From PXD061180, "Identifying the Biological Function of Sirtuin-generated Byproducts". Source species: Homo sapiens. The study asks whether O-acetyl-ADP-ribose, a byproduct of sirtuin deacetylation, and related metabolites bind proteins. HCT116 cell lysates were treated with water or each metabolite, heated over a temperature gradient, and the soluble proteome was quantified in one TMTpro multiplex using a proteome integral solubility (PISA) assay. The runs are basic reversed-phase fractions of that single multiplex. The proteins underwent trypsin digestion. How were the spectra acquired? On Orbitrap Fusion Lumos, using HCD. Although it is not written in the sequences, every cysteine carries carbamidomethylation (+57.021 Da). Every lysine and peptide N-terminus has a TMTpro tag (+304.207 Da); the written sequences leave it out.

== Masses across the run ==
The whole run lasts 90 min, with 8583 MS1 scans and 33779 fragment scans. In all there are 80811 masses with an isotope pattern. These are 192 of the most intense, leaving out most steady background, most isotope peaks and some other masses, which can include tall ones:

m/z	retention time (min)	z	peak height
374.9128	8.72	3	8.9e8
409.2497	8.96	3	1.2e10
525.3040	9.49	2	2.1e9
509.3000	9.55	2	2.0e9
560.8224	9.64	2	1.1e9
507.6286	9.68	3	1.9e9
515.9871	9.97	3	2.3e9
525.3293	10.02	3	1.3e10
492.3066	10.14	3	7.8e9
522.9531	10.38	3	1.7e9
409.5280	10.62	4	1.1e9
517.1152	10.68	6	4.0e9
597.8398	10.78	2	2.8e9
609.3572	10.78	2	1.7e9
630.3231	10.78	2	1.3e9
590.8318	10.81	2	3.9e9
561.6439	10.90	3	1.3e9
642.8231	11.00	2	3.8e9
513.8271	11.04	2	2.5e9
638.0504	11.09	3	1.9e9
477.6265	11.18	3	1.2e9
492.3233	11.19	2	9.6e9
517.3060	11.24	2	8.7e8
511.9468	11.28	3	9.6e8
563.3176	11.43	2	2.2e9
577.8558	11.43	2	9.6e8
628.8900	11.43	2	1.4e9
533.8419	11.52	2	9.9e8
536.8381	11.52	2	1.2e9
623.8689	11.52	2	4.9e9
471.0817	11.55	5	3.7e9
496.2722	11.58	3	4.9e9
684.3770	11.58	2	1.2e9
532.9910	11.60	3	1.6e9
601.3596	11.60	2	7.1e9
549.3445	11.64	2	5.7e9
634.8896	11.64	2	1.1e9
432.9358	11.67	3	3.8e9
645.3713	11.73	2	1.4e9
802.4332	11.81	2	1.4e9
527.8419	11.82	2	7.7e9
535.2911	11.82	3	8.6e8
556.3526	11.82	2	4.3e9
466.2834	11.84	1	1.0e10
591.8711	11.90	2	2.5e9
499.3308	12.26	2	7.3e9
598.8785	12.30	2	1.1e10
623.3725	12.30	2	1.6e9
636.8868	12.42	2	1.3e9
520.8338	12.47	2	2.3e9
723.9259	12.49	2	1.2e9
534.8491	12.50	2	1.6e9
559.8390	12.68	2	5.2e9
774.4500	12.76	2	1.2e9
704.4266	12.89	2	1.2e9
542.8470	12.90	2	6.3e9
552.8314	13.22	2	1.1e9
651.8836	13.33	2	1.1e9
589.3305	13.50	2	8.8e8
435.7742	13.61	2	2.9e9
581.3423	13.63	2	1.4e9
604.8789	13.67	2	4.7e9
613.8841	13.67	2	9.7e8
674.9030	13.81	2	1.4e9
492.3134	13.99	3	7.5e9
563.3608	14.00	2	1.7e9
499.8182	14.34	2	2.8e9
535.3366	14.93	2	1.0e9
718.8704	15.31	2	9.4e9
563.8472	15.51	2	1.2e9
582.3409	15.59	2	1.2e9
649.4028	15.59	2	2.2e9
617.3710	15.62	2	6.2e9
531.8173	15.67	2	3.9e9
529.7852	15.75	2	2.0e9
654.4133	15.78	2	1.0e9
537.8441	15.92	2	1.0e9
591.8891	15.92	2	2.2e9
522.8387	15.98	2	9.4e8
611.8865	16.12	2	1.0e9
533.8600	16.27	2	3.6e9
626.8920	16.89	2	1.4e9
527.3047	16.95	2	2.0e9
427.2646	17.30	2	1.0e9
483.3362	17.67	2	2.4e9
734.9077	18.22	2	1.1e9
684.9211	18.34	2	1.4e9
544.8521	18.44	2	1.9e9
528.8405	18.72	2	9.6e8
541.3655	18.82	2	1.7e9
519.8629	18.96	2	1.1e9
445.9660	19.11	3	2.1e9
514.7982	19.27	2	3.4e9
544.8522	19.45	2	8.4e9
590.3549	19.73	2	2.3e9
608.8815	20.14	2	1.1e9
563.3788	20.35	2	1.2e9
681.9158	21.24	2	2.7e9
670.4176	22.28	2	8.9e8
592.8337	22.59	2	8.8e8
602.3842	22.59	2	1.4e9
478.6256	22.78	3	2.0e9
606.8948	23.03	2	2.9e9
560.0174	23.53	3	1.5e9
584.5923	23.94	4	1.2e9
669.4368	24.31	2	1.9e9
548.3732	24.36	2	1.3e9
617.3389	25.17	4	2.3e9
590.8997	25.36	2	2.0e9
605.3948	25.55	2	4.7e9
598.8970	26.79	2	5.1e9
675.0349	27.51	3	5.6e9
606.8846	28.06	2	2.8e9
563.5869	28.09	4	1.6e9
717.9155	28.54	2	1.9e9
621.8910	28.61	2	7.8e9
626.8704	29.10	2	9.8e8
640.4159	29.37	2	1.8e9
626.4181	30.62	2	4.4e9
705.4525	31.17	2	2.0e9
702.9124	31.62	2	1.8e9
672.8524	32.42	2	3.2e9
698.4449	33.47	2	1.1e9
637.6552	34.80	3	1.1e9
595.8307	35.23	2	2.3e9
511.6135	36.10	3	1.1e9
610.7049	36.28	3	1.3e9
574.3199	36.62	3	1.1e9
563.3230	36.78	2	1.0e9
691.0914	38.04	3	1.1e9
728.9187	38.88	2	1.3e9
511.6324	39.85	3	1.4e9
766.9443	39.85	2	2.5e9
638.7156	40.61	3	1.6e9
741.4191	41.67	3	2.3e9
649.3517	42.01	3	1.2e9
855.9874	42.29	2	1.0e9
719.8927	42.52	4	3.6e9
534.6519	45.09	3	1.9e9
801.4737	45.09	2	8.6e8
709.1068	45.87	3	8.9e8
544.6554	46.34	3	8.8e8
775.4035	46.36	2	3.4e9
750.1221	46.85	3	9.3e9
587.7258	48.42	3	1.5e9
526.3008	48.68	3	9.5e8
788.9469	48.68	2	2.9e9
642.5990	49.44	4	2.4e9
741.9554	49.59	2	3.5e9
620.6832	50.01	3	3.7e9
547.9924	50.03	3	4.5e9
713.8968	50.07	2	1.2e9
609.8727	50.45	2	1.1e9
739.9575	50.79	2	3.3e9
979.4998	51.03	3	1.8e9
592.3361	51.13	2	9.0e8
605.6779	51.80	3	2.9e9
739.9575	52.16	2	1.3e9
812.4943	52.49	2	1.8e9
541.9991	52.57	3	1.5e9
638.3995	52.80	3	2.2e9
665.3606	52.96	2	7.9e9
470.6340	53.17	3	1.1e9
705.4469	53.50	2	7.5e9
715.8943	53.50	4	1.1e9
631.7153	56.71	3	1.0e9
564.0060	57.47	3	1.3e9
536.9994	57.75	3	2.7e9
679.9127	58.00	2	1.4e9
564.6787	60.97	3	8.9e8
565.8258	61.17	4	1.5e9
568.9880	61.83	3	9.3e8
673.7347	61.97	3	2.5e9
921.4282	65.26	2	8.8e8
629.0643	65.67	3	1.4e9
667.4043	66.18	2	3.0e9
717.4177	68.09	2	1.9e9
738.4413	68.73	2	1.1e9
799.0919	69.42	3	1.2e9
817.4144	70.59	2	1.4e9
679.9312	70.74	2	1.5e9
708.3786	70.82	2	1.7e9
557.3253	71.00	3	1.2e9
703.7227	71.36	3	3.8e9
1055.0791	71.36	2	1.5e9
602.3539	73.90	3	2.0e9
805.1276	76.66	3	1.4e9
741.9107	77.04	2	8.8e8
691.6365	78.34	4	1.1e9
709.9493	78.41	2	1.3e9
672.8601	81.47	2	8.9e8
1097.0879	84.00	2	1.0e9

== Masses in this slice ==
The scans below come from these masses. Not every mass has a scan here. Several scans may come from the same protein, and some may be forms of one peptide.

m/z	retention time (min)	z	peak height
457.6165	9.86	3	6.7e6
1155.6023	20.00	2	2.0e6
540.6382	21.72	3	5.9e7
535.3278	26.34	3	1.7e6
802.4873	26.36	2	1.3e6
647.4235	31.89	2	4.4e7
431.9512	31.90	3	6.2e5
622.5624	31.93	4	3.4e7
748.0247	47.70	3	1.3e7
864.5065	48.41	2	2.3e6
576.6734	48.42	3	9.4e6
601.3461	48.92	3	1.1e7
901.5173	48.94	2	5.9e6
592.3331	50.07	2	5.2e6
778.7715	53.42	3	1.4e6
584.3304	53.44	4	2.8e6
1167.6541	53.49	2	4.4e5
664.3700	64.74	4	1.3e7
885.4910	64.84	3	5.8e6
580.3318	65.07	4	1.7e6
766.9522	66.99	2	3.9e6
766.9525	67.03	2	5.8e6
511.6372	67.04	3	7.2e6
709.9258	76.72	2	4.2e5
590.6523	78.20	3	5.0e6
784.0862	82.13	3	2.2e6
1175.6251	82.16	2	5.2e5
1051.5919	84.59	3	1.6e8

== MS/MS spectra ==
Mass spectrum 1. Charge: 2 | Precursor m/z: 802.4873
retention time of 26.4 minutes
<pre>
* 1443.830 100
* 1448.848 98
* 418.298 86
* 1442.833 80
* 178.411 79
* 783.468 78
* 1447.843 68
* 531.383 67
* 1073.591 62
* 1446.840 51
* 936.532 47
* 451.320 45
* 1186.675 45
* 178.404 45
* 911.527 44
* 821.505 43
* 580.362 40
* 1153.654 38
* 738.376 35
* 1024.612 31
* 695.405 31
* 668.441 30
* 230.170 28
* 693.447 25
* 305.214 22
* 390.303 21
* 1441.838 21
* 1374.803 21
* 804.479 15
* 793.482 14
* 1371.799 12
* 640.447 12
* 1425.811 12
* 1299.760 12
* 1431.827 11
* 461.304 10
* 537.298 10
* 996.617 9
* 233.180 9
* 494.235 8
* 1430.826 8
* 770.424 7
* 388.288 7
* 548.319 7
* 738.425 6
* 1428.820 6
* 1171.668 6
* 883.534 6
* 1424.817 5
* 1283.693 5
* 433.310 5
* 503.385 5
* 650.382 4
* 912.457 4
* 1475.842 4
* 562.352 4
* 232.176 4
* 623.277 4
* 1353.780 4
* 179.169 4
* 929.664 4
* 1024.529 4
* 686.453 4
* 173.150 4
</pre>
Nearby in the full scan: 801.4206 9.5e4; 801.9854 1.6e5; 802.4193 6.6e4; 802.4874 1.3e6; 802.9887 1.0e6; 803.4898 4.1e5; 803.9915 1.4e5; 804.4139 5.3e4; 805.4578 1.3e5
What each peak is: 418.298 = b(1)+, 783.468 = b(4)+, 531.383 = b(2)+, 1073.591 = y(6)+, 936.532 = y(5)+, 451.320 = y(1)+, 1186.675 = y(7)+, 911.527 = b(5)+, 821.505 = y(4)+, 580.362 = y(2)+, 1153.654 = b(7)+, 1024.612 = b(6)+, 668.441 = b(3)+, 693.447 = y(3)+, 305.214 = cleaved tag, 390.303 = a(1)+, 804.479 = y(4)-NH3+, 793.482 = precursor-H2O++, 640.447 = a(3)+, 537.298 = y(6)++, 996.617 = a(6)+, 494.235 = int(LHDQ), 883.534 = a(5)+, 433.310 = y(1)-H2O+, 503.385 = a(2)+, 562.352 = y(2)-H2O+
Top hit: LLHDQIEK
Conf.: 0.99
Close rivals: -
Source protein: Nucleoprotein TPR (TPR, P12270)

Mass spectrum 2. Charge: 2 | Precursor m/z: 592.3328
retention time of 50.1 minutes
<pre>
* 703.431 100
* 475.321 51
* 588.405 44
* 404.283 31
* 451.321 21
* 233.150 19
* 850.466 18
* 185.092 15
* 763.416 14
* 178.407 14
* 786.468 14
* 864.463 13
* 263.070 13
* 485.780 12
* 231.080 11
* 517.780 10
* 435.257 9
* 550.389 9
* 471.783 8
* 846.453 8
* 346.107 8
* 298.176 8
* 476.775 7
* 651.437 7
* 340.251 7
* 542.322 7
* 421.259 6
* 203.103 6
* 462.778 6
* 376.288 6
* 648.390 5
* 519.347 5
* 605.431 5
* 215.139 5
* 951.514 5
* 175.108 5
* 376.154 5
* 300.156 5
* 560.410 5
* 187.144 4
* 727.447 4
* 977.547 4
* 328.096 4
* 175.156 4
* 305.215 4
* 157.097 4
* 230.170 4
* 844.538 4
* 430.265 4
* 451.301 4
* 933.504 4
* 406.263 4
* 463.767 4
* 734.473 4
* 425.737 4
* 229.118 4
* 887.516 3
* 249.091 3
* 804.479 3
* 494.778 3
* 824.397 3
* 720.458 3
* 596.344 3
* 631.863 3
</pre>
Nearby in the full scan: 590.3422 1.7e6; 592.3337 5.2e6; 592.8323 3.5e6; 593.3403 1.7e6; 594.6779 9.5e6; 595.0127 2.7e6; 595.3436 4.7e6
What each peak is: 703.431 = b(4)+, 475.321 = b(2)+, 588.405 = b(3)+, 404.283 = b(1)+, 233.150 = y(2)+, 850.466 = b(5)+, 185.092 = int(TT-H2O), 786.468 = b(5)-CH4SO+, 263.070 = int(DM(ox)), 231.080 = int(M(ox)T-H2O), 203.103 = int(TT), 376.288 = a(1)+, 215.139 = y(2)-H2O+, 951.514 = b(6)+, 175.108 = int(TT-CO), 376.154 = int(LDM(ox)), 300.156 = int(ALD), 560.410 = a(3)+, 305.215 = cleaved tag, 933.504 = b(6)-H2O+, 229.118 = int(LD), 887.516 = b(6)-CH4SO+, 249.091 = int(M(ox)T)
Top hit: VALDM(ox)TTL
Conf.: 0.99
Close rivals: -
Source protein: 26S proteasome regulatory subunit 10B (PSMC6, P62333)

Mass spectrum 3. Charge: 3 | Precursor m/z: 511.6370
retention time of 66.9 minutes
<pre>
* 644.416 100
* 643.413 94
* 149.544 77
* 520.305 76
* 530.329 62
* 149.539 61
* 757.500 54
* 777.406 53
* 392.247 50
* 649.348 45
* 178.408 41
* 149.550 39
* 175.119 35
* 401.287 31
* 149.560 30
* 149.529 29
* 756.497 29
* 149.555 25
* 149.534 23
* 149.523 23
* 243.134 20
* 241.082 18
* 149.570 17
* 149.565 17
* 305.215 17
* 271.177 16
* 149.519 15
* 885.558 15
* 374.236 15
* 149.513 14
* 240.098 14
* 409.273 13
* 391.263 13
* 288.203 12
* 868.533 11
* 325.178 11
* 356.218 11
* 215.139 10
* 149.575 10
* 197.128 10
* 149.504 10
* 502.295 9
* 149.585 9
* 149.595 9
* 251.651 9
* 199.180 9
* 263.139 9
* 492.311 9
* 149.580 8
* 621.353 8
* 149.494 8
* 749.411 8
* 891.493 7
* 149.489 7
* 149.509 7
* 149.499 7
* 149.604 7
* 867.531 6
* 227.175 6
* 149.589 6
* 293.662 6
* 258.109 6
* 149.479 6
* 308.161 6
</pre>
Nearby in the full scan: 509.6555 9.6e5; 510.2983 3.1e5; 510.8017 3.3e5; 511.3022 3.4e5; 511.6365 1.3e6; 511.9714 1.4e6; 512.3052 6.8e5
What each peak is: 643.413 = y(5)+, 520.305 = b(2)+, 530.329 = y(4)+, 777.406 = b(4)+, 392.247 = b(1)+, 649.348 = b(3)+, 175.119 = y(1)+, 401.287 = y(3)+, 756.497 = y(6)+, 305.215 = cleaved tag, 271.177 = y(2)-NH3+, 288.203 = y(2)+, 356.218 = int(ILE), 502.295 = b(2)-H2O+, 492.311 = a(2)+, 621.353 = a(3)+, 749.411 = a(4)+, 867.531 = y(7)-NH3+
Top hit: SQEQILEILR
Conf.: 0.99
Close rivals: -
Source protein: Nucleoprotein TPR (TPR, P12270)

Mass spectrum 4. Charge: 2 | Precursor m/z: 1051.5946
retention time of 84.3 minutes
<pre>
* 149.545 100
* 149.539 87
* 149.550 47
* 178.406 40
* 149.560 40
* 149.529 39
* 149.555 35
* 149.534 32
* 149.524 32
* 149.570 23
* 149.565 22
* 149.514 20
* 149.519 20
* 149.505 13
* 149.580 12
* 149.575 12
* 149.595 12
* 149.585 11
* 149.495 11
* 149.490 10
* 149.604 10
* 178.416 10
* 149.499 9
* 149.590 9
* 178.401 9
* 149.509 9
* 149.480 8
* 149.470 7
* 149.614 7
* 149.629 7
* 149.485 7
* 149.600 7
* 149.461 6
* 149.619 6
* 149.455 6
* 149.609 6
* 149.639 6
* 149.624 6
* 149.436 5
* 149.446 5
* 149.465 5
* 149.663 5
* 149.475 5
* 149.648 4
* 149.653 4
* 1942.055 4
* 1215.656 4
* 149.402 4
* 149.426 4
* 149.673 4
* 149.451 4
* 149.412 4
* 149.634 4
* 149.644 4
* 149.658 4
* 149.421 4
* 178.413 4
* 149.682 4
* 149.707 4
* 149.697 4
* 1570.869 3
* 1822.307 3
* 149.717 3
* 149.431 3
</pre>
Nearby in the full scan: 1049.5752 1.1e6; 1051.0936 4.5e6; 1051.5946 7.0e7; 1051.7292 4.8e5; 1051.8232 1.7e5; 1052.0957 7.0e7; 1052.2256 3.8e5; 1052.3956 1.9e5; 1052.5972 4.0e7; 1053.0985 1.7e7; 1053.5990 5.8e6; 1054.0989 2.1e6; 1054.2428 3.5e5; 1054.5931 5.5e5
What each peak is: none
Top hit: EVIELPLTNPELFQR
Conf.: 0.60
Close rivals: -
Source protein: 26S proteasome regulatory subunit 10B (PSMC6, P62333), if the peptide is right

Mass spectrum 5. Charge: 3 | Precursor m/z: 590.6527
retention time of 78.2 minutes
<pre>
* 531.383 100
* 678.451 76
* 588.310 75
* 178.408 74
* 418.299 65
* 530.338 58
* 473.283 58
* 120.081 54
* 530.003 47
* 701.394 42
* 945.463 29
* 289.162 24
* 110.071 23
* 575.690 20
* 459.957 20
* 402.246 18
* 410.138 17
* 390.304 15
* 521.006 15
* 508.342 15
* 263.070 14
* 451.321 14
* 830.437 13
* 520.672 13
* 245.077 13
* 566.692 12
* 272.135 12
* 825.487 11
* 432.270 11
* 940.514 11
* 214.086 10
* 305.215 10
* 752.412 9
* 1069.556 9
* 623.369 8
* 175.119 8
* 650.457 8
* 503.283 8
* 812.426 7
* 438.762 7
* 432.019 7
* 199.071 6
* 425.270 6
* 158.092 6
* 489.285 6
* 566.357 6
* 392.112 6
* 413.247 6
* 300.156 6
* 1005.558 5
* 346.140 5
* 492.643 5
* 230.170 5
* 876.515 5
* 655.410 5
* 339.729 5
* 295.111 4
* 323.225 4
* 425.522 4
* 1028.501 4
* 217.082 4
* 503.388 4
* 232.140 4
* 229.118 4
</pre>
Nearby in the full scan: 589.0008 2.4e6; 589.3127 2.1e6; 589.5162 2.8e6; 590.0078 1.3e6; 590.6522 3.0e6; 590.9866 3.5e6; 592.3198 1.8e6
What each peak is: 531.383 = b(2)+, 678.451 = b(3)+, 588.310 = y(6)+, 418.299 = b(1)+, 473.283 = y(5)+, 120.081 = imm F, 701.394 = y(7)+, 945.463 = y(9)+, 289.162 = y(3)+, 402.246 = y(4)+, 410.138 = int(FM(ox)D), 390.304 = a(1)+, 263.070 = int(M(ox)D), 830.437 = y(8)+, 245.077 = int(DE), 272.135 = y(3)-NH3+, 825.487 = b(4)+, 940.514 = b(5)+, 305.215 = cleaved tag, 1069.556 = b(6)+, 175.119 = y(1)+, 650.457 = a(3)+, 812.426 = y(8)-H2O+, 158.092 = y(1)-NH3+, 392.112 = int(M(ox)DE), 300.156 = int(IDA), 1005.558 = b(6)-CH4SO+, 876.515 = b(5)-CH4SO+, 295.111 = int(FM(ox)), 1028.501 = y(10)-CH4SO+, 217.082 = int(DE-CO), 503.388 = a(2)+, 232.140 = y(2)+, 229.118 = int(ID)
Top hit: IIFM(ox)DEIDAIGGR
Conf.: 0.99
Close rivals: -
Source protein: 26S proteasome regulatory subunit 10B (PSMC6, P62333)

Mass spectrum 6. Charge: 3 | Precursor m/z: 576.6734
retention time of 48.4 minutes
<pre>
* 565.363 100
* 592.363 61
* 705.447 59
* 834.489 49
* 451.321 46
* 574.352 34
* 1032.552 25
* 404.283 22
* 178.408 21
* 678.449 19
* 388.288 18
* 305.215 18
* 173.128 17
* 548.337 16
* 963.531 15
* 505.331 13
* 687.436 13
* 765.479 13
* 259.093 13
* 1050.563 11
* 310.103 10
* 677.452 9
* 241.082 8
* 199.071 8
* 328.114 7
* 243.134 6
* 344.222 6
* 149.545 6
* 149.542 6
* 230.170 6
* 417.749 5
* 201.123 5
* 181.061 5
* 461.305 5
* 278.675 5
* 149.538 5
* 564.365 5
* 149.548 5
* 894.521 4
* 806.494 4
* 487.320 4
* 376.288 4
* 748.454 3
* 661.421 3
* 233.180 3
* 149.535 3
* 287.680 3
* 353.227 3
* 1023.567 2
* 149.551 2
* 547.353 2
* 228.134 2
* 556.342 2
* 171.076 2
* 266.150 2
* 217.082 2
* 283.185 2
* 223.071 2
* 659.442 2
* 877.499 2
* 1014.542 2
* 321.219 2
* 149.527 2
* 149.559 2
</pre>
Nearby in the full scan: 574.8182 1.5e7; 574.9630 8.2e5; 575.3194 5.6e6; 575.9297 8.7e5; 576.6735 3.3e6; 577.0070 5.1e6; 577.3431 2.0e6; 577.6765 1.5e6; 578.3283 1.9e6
What each peak is: 565.363 = y(2)+, 592.363 = b(3)+, 705.447 = b(4)+, 834.489 = b(5)+, 451.321 = y(1)+, 574.352 = b(3)-H2O+, 1032.552 = b(7)-H2O+, 404.283 = b(1)+, 678.449 = y(3)+, 305.215 = cleaved tag, 173.128 = int(SL-CO), 548.337 = y(2)-NH3+, 963.531 = b(6)+, 505.331 = b(2)+, 687.436 = b(4)-H2O+, 765.479 = y(4)+, 259.093 = int(EE), 1050.563 = b(7)+, 677.452 = a(4)+, 241.082 = int(EE-H2O), 199.071 = int(ES-H2O), 243.134 = int(LE), 201.123 = int(SL), 564.365 = a(3)+, 894.521 = y(5)+, 806.494 = a(5)+, 487.320 = b(2)-H2O+, 376.288 = a(1)+, 748.454 = y(4)-NH3+, 661.421 = y(3)-NH3+, 1023.567 = y(6)+, 547.353 = y(2)-H2O+, 228.134 = int(LN), 217.082 = int(ES), 283.185 = y(2)++, 877.499 = y(5)-NH3+
Top hit: VTSLEESLNK
Conf.: 0.99
Close rivals: -
Source protein: Nucleoprotein TPR (TPR, P12270)

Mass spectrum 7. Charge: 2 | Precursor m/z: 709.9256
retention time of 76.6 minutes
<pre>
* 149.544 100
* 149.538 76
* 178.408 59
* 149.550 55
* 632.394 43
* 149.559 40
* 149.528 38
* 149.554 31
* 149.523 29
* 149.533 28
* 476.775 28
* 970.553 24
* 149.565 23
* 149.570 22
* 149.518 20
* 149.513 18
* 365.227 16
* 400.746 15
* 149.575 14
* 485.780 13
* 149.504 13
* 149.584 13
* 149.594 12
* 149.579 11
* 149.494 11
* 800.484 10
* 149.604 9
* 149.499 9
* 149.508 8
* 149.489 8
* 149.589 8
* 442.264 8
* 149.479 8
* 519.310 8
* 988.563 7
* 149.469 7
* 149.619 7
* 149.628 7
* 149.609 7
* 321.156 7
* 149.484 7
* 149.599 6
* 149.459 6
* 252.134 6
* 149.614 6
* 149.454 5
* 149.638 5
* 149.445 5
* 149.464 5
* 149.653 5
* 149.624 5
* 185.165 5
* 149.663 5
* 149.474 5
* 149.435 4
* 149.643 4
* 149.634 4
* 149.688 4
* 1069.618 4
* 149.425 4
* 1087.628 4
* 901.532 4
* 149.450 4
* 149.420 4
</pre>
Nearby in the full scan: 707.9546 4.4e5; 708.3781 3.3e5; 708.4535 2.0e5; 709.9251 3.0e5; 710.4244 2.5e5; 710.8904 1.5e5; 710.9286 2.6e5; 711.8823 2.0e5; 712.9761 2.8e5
What each peak is: 632.394 = b(3)+, 970.553 = b(7)-H2O+, 800.484 = b(5)+, 519.310 = b(2)+, 988.563 = b(7)+, 1069.618 = b(8)-H2O+, 1087.628 = b(8)+, 901.532 = b(6)+
Top hit: VDLPATSVVIT
Conf.: 0.75
Close rivals: -
Source protein: Polypeptide N-acetylgalactosaminyltransferase 2 (GALNT2, Q10471), if the peptide is right

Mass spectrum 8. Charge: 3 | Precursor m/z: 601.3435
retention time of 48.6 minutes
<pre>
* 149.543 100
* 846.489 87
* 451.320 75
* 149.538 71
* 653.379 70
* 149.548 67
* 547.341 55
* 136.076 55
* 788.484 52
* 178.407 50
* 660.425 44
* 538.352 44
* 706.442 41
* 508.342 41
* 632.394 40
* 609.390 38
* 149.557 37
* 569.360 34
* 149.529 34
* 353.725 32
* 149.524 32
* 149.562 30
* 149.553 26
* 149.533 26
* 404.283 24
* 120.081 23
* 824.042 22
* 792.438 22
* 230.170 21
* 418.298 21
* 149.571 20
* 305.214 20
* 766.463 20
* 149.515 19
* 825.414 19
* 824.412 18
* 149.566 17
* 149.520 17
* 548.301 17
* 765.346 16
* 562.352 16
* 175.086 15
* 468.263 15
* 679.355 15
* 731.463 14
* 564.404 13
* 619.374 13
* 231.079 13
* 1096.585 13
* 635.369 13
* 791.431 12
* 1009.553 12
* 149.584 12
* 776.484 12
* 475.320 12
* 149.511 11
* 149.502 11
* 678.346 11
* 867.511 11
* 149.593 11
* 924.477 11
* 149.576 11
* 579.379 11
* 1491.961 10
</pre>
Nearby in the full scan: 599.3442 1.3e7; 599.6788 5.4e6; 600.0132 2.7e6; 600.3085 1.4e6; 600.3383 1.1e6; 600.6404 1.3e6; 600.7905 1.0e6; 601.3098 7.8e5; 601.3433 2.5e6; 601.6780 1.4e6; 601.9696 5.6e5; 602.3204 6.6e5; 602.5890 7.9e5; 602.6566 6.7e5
What each peak is: 451.320 = y(1)+, 653.379 = y(3)+, 547.341 = b(2)+, 788.484 = b(4)+, 660.425 = b(3)+, 538.352 = y(2)+, 418.298 = b(1)+, 305.214 = cleaved tag, 766.463 = y(4)+, 635.369 = y(3)-H2O+, 867.511 = y(5)+
Top hit: IELQM(ox)TLDSK
Conf.: 0.99
Close rivals: -
Source protein: Rho-associated protein kinase 2 (ROCK2, O75116)

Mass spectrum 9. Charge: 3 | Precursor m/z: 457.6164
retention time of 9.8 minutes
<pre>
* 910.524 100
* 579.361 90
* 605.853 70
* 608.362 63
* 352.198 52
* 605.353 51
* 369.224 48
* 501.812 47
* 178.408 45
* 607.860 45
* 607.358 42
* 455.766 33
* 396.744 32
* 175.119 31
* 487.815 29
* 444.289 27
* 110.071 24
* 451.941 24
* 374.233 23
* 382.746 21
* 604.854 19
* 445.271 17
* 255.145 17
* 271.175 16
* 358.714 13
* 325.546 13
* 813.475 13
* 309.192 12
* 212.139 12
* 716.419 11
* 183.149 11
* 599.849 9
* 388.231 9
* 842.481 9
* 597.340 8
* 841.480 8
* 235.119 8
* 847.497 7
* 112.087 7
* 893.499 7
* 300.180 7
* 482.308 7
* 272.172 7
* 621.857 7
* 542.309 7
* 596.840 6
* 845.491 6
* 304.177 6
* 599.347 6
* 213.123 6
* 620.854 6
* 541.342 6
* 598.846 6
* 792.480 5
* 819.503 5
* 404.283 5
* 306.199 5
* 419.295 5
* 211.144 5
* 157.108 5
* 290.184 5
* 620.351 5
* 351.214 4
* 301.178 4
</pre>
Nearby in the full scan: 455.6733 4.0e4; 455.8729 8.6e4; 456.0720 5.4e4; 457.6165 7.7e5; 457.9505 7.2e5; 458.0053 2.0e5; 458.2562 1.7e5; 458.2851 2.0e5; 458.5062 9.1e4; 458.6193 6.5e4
What each peak is: 910.524 = y(8)+, 579.361 = y(5)+, 352.198 = y(3)-NH3+, 369.224 = y(3)+, 501.812 = b(6)++, 455.766 = y(8)++, 396.744 = b(4)++, 175.119 = y(1)+, 110.071 = imm H, 451.941 = precursor-NH3+++, 445.271 = b(5)++, 255.145 = y(2)-NH3+, 271.175 = b(2)-NH3++, 358.714 = y(6)++, 813.475 = y(7)+, 716.419 = y(6)+, 183.149 = int(PL-CO), 388.231 = b(4)-NH3++, 235.119 = int(PH), 112.087 = imm R-NH3, 893.499 = y(8)-NH3+, 482.308 = y(4)+, 272.172 = y(2)+, 542.309 = int(PPHPL), 541.342 = b(2)-NH3+, 792.480 = b(4)+, 211.144 = int(PL), 157.108 = y(1)-H2O+, 290.184 = y(5)++, 351.214 = y(3)-H2O+
Top hit: RPPHPLPPR
Conf.: 0.99
Close rivals: -
Source protein: Nucleoprotein TPR (TPR, P12270)

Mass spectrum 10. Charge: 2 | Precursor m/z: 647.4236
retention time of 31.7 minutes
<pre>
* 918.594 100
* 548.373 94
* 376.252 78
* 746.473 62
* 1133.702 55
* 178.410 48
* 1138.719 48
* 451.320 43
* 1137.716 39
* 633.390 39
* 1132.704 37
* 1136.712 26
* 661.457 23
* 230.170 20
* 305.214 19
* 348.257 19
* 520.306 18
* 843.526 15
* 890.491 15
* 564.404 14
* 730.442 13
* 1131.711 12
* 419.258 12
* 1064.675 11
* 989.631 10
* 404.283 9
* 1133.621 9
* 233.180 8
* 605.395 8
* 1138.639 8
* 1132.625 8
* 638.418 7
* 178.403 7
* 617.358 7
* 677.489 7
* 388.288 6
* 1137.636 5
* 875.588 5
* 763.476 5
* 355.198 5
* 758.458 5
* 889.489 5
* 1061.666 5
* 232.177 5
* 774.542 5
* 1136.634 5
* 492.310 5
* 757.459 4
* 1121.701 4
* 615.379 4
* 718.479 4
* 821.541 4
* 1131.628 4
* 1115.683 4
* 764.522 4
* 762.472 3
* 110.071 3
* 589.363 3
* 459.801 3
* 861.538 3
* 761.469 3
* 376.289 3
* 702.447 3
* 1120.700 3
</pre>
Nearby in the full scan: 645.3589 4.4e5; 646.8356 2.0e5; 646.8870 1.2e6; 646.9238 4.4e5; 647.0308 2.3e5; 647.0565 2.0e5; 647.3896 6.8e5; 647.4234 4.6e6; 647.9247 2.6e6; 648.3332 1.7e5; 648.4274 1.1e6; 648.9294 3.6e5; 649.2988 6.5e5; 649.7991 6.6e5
What each peak is: 918.594 = y(6)+, 376.252 = b(1)+, 451.320 = y(1)+, 305.214 = cleaved tag, 348.257 = a(1)+, 843.526 = b(6)+, 564.404 = y(2)+, 730.442 = b(5)+, 638.418 = precursor-H2O++, 617.358 = b(4)+, 677.489 = y(3)+, 355.198 = int(PGSL), 821.541 = y(5)+, 764.522 = y(4)+, 589.363 = a(4)+, 459.801 = y(6)++, 702.447 = a(5)+
Top hit: APGSLIK
Conf.: 0.99
Close rivals: -
Source protein: Polypeptide N-acetylgalactosaminyltransferase 2 (GALNT2, Q10471)

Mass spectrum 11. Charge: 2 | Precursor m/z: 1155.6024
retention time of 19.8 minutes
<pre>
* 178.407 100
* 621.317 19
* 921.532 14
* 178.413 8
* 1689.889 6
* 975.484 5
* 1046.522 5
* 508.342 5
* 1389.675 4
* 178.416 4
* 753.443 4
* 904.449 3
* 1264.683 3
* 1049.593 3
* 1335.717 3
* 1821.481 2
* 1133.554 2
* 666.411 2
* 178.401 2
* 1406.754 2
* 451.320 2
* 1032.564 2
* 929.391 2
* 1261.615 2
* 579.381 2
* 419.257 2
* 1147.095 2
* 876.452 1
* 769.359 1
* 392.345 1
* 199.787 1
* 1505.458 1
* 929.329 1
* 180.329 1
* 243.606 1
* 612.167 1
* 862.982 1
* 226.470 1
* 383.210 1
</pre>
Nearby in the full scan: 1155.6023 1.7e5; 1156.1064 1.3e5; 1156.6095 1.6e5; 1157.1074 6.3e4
What each peak is: 621.317 = b(3)+, 921.532 = y(7)+, 1689.889 = y(14)+, 975.484 = b(6)+, 1046.522 = b(7)+, 508.342 = y(2)+, 1389.675 = b(10)+, 753.443 = y(5)+, 904.449 = b(5)+, 1264.683 = y(10)+, 1049.593 = y(8)+, 1335.717 = y(11)+, 1133.554 = b(8)+, 666.411 = y(4)+, 1406.754 = y(12)+, 451.320 = y(1)+, 1032.564 = y(8)-NH3+, 1261.615 = b(9)+, 579.381 = y(3)+, 419.257 = b(1)+, 1147.095 = precursor-NH3++, 876.452 = a(5)+
Top hit: NSDPWAASQQPASSAGK
Conf.: 0.99
Close rivals: -
Source protein: Epsin-2 (EPN2, O95208)

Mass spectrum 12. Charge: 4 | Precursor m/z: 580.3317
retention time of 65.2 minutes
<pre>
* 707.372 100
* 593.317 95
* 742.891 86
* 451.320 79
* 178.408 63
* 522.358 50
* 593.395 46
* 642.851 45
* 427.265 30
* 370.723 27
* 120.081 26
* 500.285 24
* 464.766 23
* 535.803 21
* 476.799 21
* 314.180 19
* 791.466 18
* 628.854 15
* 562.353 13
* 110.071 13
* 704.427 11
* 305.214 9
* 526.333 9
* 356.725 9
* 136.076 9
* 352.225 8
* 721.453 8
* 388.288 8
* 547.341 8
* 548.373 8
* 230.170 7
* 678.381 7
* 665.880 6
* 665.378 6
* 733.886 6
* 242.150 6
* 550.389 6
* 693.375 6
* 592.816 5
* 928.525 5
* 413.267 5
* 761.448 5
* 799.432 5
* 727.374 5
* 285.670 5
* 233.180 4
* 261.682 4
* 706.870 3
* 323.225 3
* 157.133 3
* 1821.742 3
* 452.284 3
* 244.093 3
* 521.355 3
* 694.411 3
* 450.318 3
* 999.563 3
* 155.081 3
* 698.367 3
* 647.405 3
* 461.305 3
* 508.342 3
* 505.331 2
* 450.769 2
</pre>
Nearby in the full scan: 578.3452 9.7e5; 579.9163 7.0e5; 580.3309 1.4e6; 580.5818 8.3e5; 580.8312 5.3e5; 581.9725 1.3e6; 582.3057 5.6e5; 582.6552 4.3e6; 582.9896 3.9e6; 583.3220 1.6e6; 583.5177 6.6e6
What each peak is: 707.372 = b(10)++, 593.317 = b(8)++, 742.891 = b(11)++, 451.320 = y(1)+, 522.358 = y(2)+, 593.395 = y(3)+, 642.851 = b(9)++, 500.285 = b(6)++, 464.766 = b(5)++, 535.803 = b(7)++, 791.466 = b(4)+, 110.071 = imm H, 704.427 = y(4)-NH3+, 305.214 = cleaved tag, 721.453 = y(4)+, 547.341 = b(2)+, 678.381 = b(3)+, 733.886 = b(11)-H2O++, 242.150 = int(LQ), 928.525 = b(5)+, 799.432 = b(12)++, 261.682 = y(2)++, 999.563 = b(6)+, 698.367 = b(10)-H2O++, 505.331 = y(2)-NH3+
Top hit: ELMLHAADVEALQAAK
Conf.: 0.99
Close rivals: -
Source protein: Nucleoprotein TPR (TPR, P12270)

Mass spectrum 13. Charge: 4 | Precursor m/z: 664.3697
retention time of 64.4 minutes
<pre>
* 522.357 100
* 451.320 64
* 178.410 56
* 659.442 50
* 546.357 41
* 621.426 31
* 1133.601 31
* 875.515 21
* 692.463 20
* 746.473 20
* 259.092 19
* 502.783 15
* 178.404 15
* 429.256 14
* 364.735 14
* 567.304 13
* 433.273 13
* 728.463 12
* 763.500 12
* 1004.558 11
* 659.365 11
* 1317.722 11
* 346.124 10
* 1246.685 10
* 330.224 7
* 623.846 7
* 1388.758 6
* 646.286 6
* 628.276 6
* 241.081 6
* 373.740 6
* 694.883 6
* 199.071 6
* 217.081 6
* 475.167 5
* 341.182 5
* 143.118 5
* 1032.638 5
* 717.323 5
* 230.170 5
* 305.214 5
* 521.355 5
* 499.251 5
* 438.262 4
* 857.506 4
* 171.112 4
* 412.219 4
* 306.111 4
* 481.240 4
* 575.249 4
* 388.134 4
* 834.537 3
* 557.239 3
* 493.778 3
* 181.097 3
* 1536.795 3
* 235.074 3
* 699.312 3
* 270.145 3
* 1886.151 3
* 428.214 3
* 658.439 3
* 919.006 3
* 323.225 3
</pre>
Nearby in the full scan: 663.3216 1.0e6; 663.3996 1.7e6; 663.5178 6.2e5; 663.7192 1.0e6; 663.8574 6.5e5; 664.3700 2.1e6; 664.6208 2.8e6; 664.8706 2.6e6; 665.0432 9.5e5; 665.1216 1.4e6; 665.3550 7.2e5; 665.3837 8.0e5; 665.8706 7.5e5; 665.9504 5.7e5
What each peak is: 522.357 = y(2)+, 451.320 = y(1)+, 659.442 = b(4)+, 546.357 = b(3)+, 621.426 = y(3)+, 1133.601 = b(8)+, 875.515 = b(6)+, 692.463 = y(4)+, 746.473 = b(5)+, 259.092 = int(EE), 433.273 = b(2)+, 728.463 = b(5)-H2O+, 763.500 = y(5)+, 1004.558 = b(7)+, 1317.722 = b(10)+, 346.124 = int(SEE), 1246.685 = b(9)+, 1388.758 = b(11)+, 241.081 = int(EE-H2O), 373.740 = y(5)-NH3++, 199.071 = int(SE-H2O), 217.081 = int(SE), 475.167 = int(SEEE), 341.182 = int(PTAA), 143.118 = int(AV-CO), 1032.638 = y(8)+, 305.214 = cleaved tag, 857.506 = b(6)-H2O+, 171.112 = int(AV), 412.219 = int(PTAAA), 306.111 = int(AM(ox)S), 388.134 = int(EEE), 834.537 = y(6)+, 235.074 = int(M(ox)S), 270.145 = int(PTA)
Top hit: GAILSEEELAAM(ox)SPTAAAVAK
Conf.: 0.99
Close rivals: -
Source protein: Nucleoprotein TPR (TPR, P12270)

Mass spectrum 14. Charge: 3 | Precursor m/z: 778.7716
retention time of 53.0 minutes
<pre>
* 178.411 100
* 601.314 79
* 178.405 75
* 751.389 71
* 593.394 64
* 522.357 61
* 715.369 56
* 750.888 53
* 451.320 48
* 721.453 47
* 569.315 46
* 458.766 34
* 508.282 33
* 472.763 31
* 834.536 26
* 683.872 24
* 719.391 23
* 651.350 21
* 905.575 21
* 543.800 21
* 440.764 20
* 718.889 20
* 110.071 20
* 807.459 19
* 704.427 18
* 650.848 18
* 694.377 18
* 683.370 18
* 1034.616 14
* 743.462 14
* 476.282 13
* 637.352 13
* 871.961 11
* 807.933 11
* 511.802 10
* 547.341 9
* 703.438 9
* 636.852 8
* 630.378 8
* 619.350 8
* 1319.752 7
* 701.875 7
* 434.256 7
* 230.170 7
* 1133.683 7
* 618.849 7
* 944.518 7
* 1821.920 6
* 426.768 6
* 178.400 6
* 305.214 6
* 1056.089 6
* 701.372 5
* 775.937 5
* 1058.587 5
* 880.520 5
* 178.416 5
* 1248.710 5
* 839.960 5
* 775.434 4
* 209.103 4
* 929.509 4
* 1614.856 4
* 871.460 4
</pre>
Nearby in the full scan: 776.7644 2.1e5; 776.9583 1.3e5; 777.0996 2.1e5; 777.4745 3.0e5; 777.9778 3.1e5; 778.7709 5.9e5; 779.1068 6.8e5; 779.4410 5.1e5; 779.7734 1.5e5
Against scan 12, the neutral mass is about 16.00 Da heavier. The peaks in common include scan 12's b(2)+, y(1)+, y(2)+, y(3)+ and y(4)+. Moved by the same mass, divided by the ion's charge: scan 12's b(3)+ to 694.377, b(4)+ to 807.459, b(5)+ to 944.518, b(5)++ to 472.763, b(6)++ to 508.282.
What each peak is: 601.314 = b(8)++, 751.389 = b(11)++ 13C, 593.394 = y(3)+, 522.357 = y(2)+, 715.369 = b(10)++, 750.888 = b(11)++, 451.320 = y(1)+, 721.453 = y(4)+, 508.282 = b(6)++, 472.763 = b(5)++, 834.536 = y(5)+, 651.350 = b(9)++ 13C, 905.575 = y(6)+, 543.800 = b(7)++, 110.071 = imm H, 807.459 = b(4)+, 704.427 = y(4)-NH3+, 650.848 = b(9)++, 694.377 = b(3)+, 1034.616 = y(7)+, 743.462 = b(4)-CH4SO+, 547.341 = b(2)+, 703.438 = y(4)-H2O+, 630.378 = b(3)-CH4SO+, 1319.752 = y(10)+, 434.256 = b(1)+, 1133.683 = y(8)+, 944.518 = b(5)+, 305.214 = cleaved tag, 880.520 = b(5)-CH4SO+, 1248.710 = y(9)+, 209.103 = int(HA), 871.460 = b(13)++
Top hit: ELM(ox)LHAADVEALQAAK
Conf.: 0.99
Close rivals: -
Source protein: Nucleoprotein TPR (TPR, P12270)

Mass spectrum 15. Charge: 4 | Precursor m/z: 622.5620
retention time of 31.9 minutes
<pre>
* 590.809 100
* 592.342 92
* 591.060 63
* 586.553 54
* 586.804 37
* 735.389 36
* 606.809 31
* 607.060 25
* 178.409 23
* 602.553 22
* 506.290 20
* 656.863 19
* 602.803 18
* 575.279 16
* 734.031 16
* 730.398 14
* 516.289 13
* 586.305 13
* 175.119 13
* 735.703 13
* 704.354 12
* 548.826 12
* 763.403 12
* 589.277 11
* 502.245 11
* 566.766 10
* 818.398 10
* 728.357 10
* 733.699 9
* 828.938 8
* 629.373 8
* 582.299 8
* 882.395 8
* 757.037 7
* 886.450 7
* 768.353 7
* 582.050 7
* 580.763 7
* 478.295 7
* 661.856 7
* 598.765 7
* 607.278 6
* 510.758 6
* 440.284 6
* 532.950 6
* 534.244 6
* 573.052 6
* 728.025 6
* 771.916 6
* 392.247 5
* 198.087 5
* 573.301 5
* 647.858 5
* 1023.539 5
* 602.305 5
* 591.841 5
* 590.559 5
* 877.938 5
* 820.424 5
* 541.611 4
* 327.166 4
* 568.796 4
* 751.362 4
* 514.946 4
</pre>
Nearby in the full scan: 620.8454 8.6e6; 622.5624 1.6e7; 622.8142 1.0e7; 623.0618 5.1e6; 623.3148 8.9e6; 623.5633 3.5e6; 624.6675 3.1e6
What each peak is: none
Top hit: no reliable match

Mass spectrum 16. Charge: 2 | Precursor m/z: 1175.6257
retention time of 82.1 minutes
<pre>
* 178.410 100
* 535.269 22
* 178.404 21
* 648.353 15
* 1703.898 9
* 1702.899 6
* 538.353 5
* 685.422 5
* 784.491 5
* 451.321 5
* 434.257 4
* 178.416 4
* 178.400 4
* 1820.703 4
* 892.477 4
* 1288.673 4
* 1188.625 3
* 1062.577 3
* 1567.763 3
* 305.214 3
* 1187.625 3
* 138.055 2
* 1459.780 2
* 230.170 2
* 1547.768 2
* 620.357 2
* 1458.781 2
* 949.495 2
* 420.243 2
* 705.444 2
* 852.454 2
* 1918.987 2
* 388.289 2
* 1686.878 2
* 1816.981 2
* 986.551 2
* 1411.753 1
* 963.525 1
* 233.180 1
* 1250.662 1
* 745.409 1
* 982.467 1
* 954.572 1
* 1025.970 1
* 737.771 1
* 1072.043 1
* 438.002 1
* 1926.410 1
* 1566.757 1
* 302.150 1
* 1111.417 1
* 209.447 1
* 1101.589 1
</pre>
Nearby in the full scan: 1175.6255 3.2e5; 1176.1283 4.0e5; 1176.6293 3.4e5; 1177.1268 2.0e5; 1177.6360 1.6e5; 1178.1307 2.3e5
What each peak is: 535.269 = b(2)+, 648.353 = b(3)+, 1703.898 = y(13)+ 13C, 1702.899 = y(13)+, 538.353 = y(2)+, 685.422 = y(3)+, 784.491 = y(4)+, 451.321 = y(1)+, 892.477 = b(5)+, 1288.673 = y(9)+, 1188.625 = y(8)+ 13C, 1062.577 = b(7)+, 305.214 = cleaved tag, 1187.625 = y(8)+, 1459.780 = y(11)+ 13C, 620.357 = a(3)+, 1458.781 = y(11)+, 949.495 = b(6)+, 420.243 = b(1)+, 986.551 = y(6)+, 1250.662 = b(9)+, 745.409 = b(4)+, 1566.757 = b(12)+, 302.150 = int(PFG)
Top hit: DDIPFGITSNSDVFSK
Conf.: 0.99
Close rivals: -
Source protein: Protein disulfide-isomerase (P4HB, P07237)

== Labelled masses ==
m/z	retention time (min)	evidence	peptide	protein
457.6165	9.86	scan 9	RPPHPLPPR	TPR
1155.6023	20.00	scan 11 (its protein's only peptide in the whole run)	NSDPWAASQQPASSAGK	EPN2 (rests on one peptide)
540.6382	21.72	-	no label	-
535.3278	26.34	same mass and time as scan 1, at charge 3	LLHDQIEK	TPR
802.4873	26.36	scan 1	LLHDQIEK	TPR
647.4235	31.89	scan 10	APGSLIK	GALNT2
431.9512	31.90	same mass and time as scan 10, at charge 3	APGSLIK	GALNT2
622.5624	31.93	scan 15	no label	-
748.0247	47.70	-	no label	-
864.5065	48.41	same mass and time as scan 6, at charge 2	VTSLEESLNK	TPR
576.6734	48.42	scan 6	VTSLEESLNK	TPR
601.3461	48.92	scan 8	IELQM(ox)TLDSK	ROCK2
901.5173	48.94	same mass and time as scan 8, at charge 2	IELQM(ox)TLDSK	ROCK2
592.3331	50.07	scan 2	VALDM(ox)TTL	PSMC6
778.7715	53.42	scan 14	ELM(ox)LHAADVEALQAAK	TPR
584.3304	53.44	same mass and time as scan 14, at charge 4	ELM(ox)LHAADVEALQAAK	TPR
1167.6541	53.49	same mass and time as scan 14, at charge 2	ELM(ox)LHAADVEALQAAK	TPR
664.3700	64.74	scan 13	GAILSEEELAAM(ox)SPTAAAVAK	TPR
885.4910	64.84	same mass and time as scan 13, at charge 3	GAILSEEELAAM(ox)SPTAAAVAK	TPR
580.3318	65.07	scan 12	ELMLHAADVEALQAAK	TPR
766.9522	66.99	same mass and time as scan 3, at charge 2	SQEQILEILR	TPR
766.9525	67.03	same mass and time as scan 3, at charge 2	SQEQILEILR	TPR
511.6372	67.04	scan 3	SQEQILEILR	TPR
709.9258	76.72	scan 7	VDLPATSVVIT (uncertain)	GALNT2, if the peptide is right
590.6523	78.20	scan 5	IIFM(ox)DEIDAIGGR	PSMC6
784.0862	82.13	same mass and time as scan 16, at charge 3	DDIPFGITSNSDVFSK	P4HB
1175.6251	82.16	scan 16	DDIPFGITSNSDVFSK	P4HB
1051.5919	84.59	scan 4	EVIELPLTNPELFQR (uncertain)	PSMC6, if the peptide is right

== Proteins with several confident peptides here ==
- Scans 1, 3, 6, 9, 12, 13 and 14: 6 peptides of Nucleoprotein TPR (TPR, P12270). These scans cover residues 367-387, 969-978, 1085-1100, 1158-1165, 1192-1201 and 2076-2084 of its 2363 residues.
- Scans 2 and 5: 2 peptides of 26S proteasome regulatory subunit 10B (PSMC6, P62333). These scans cover residues 98-105 and 229-241 of its 389 residues. Scan 4 may belong here too.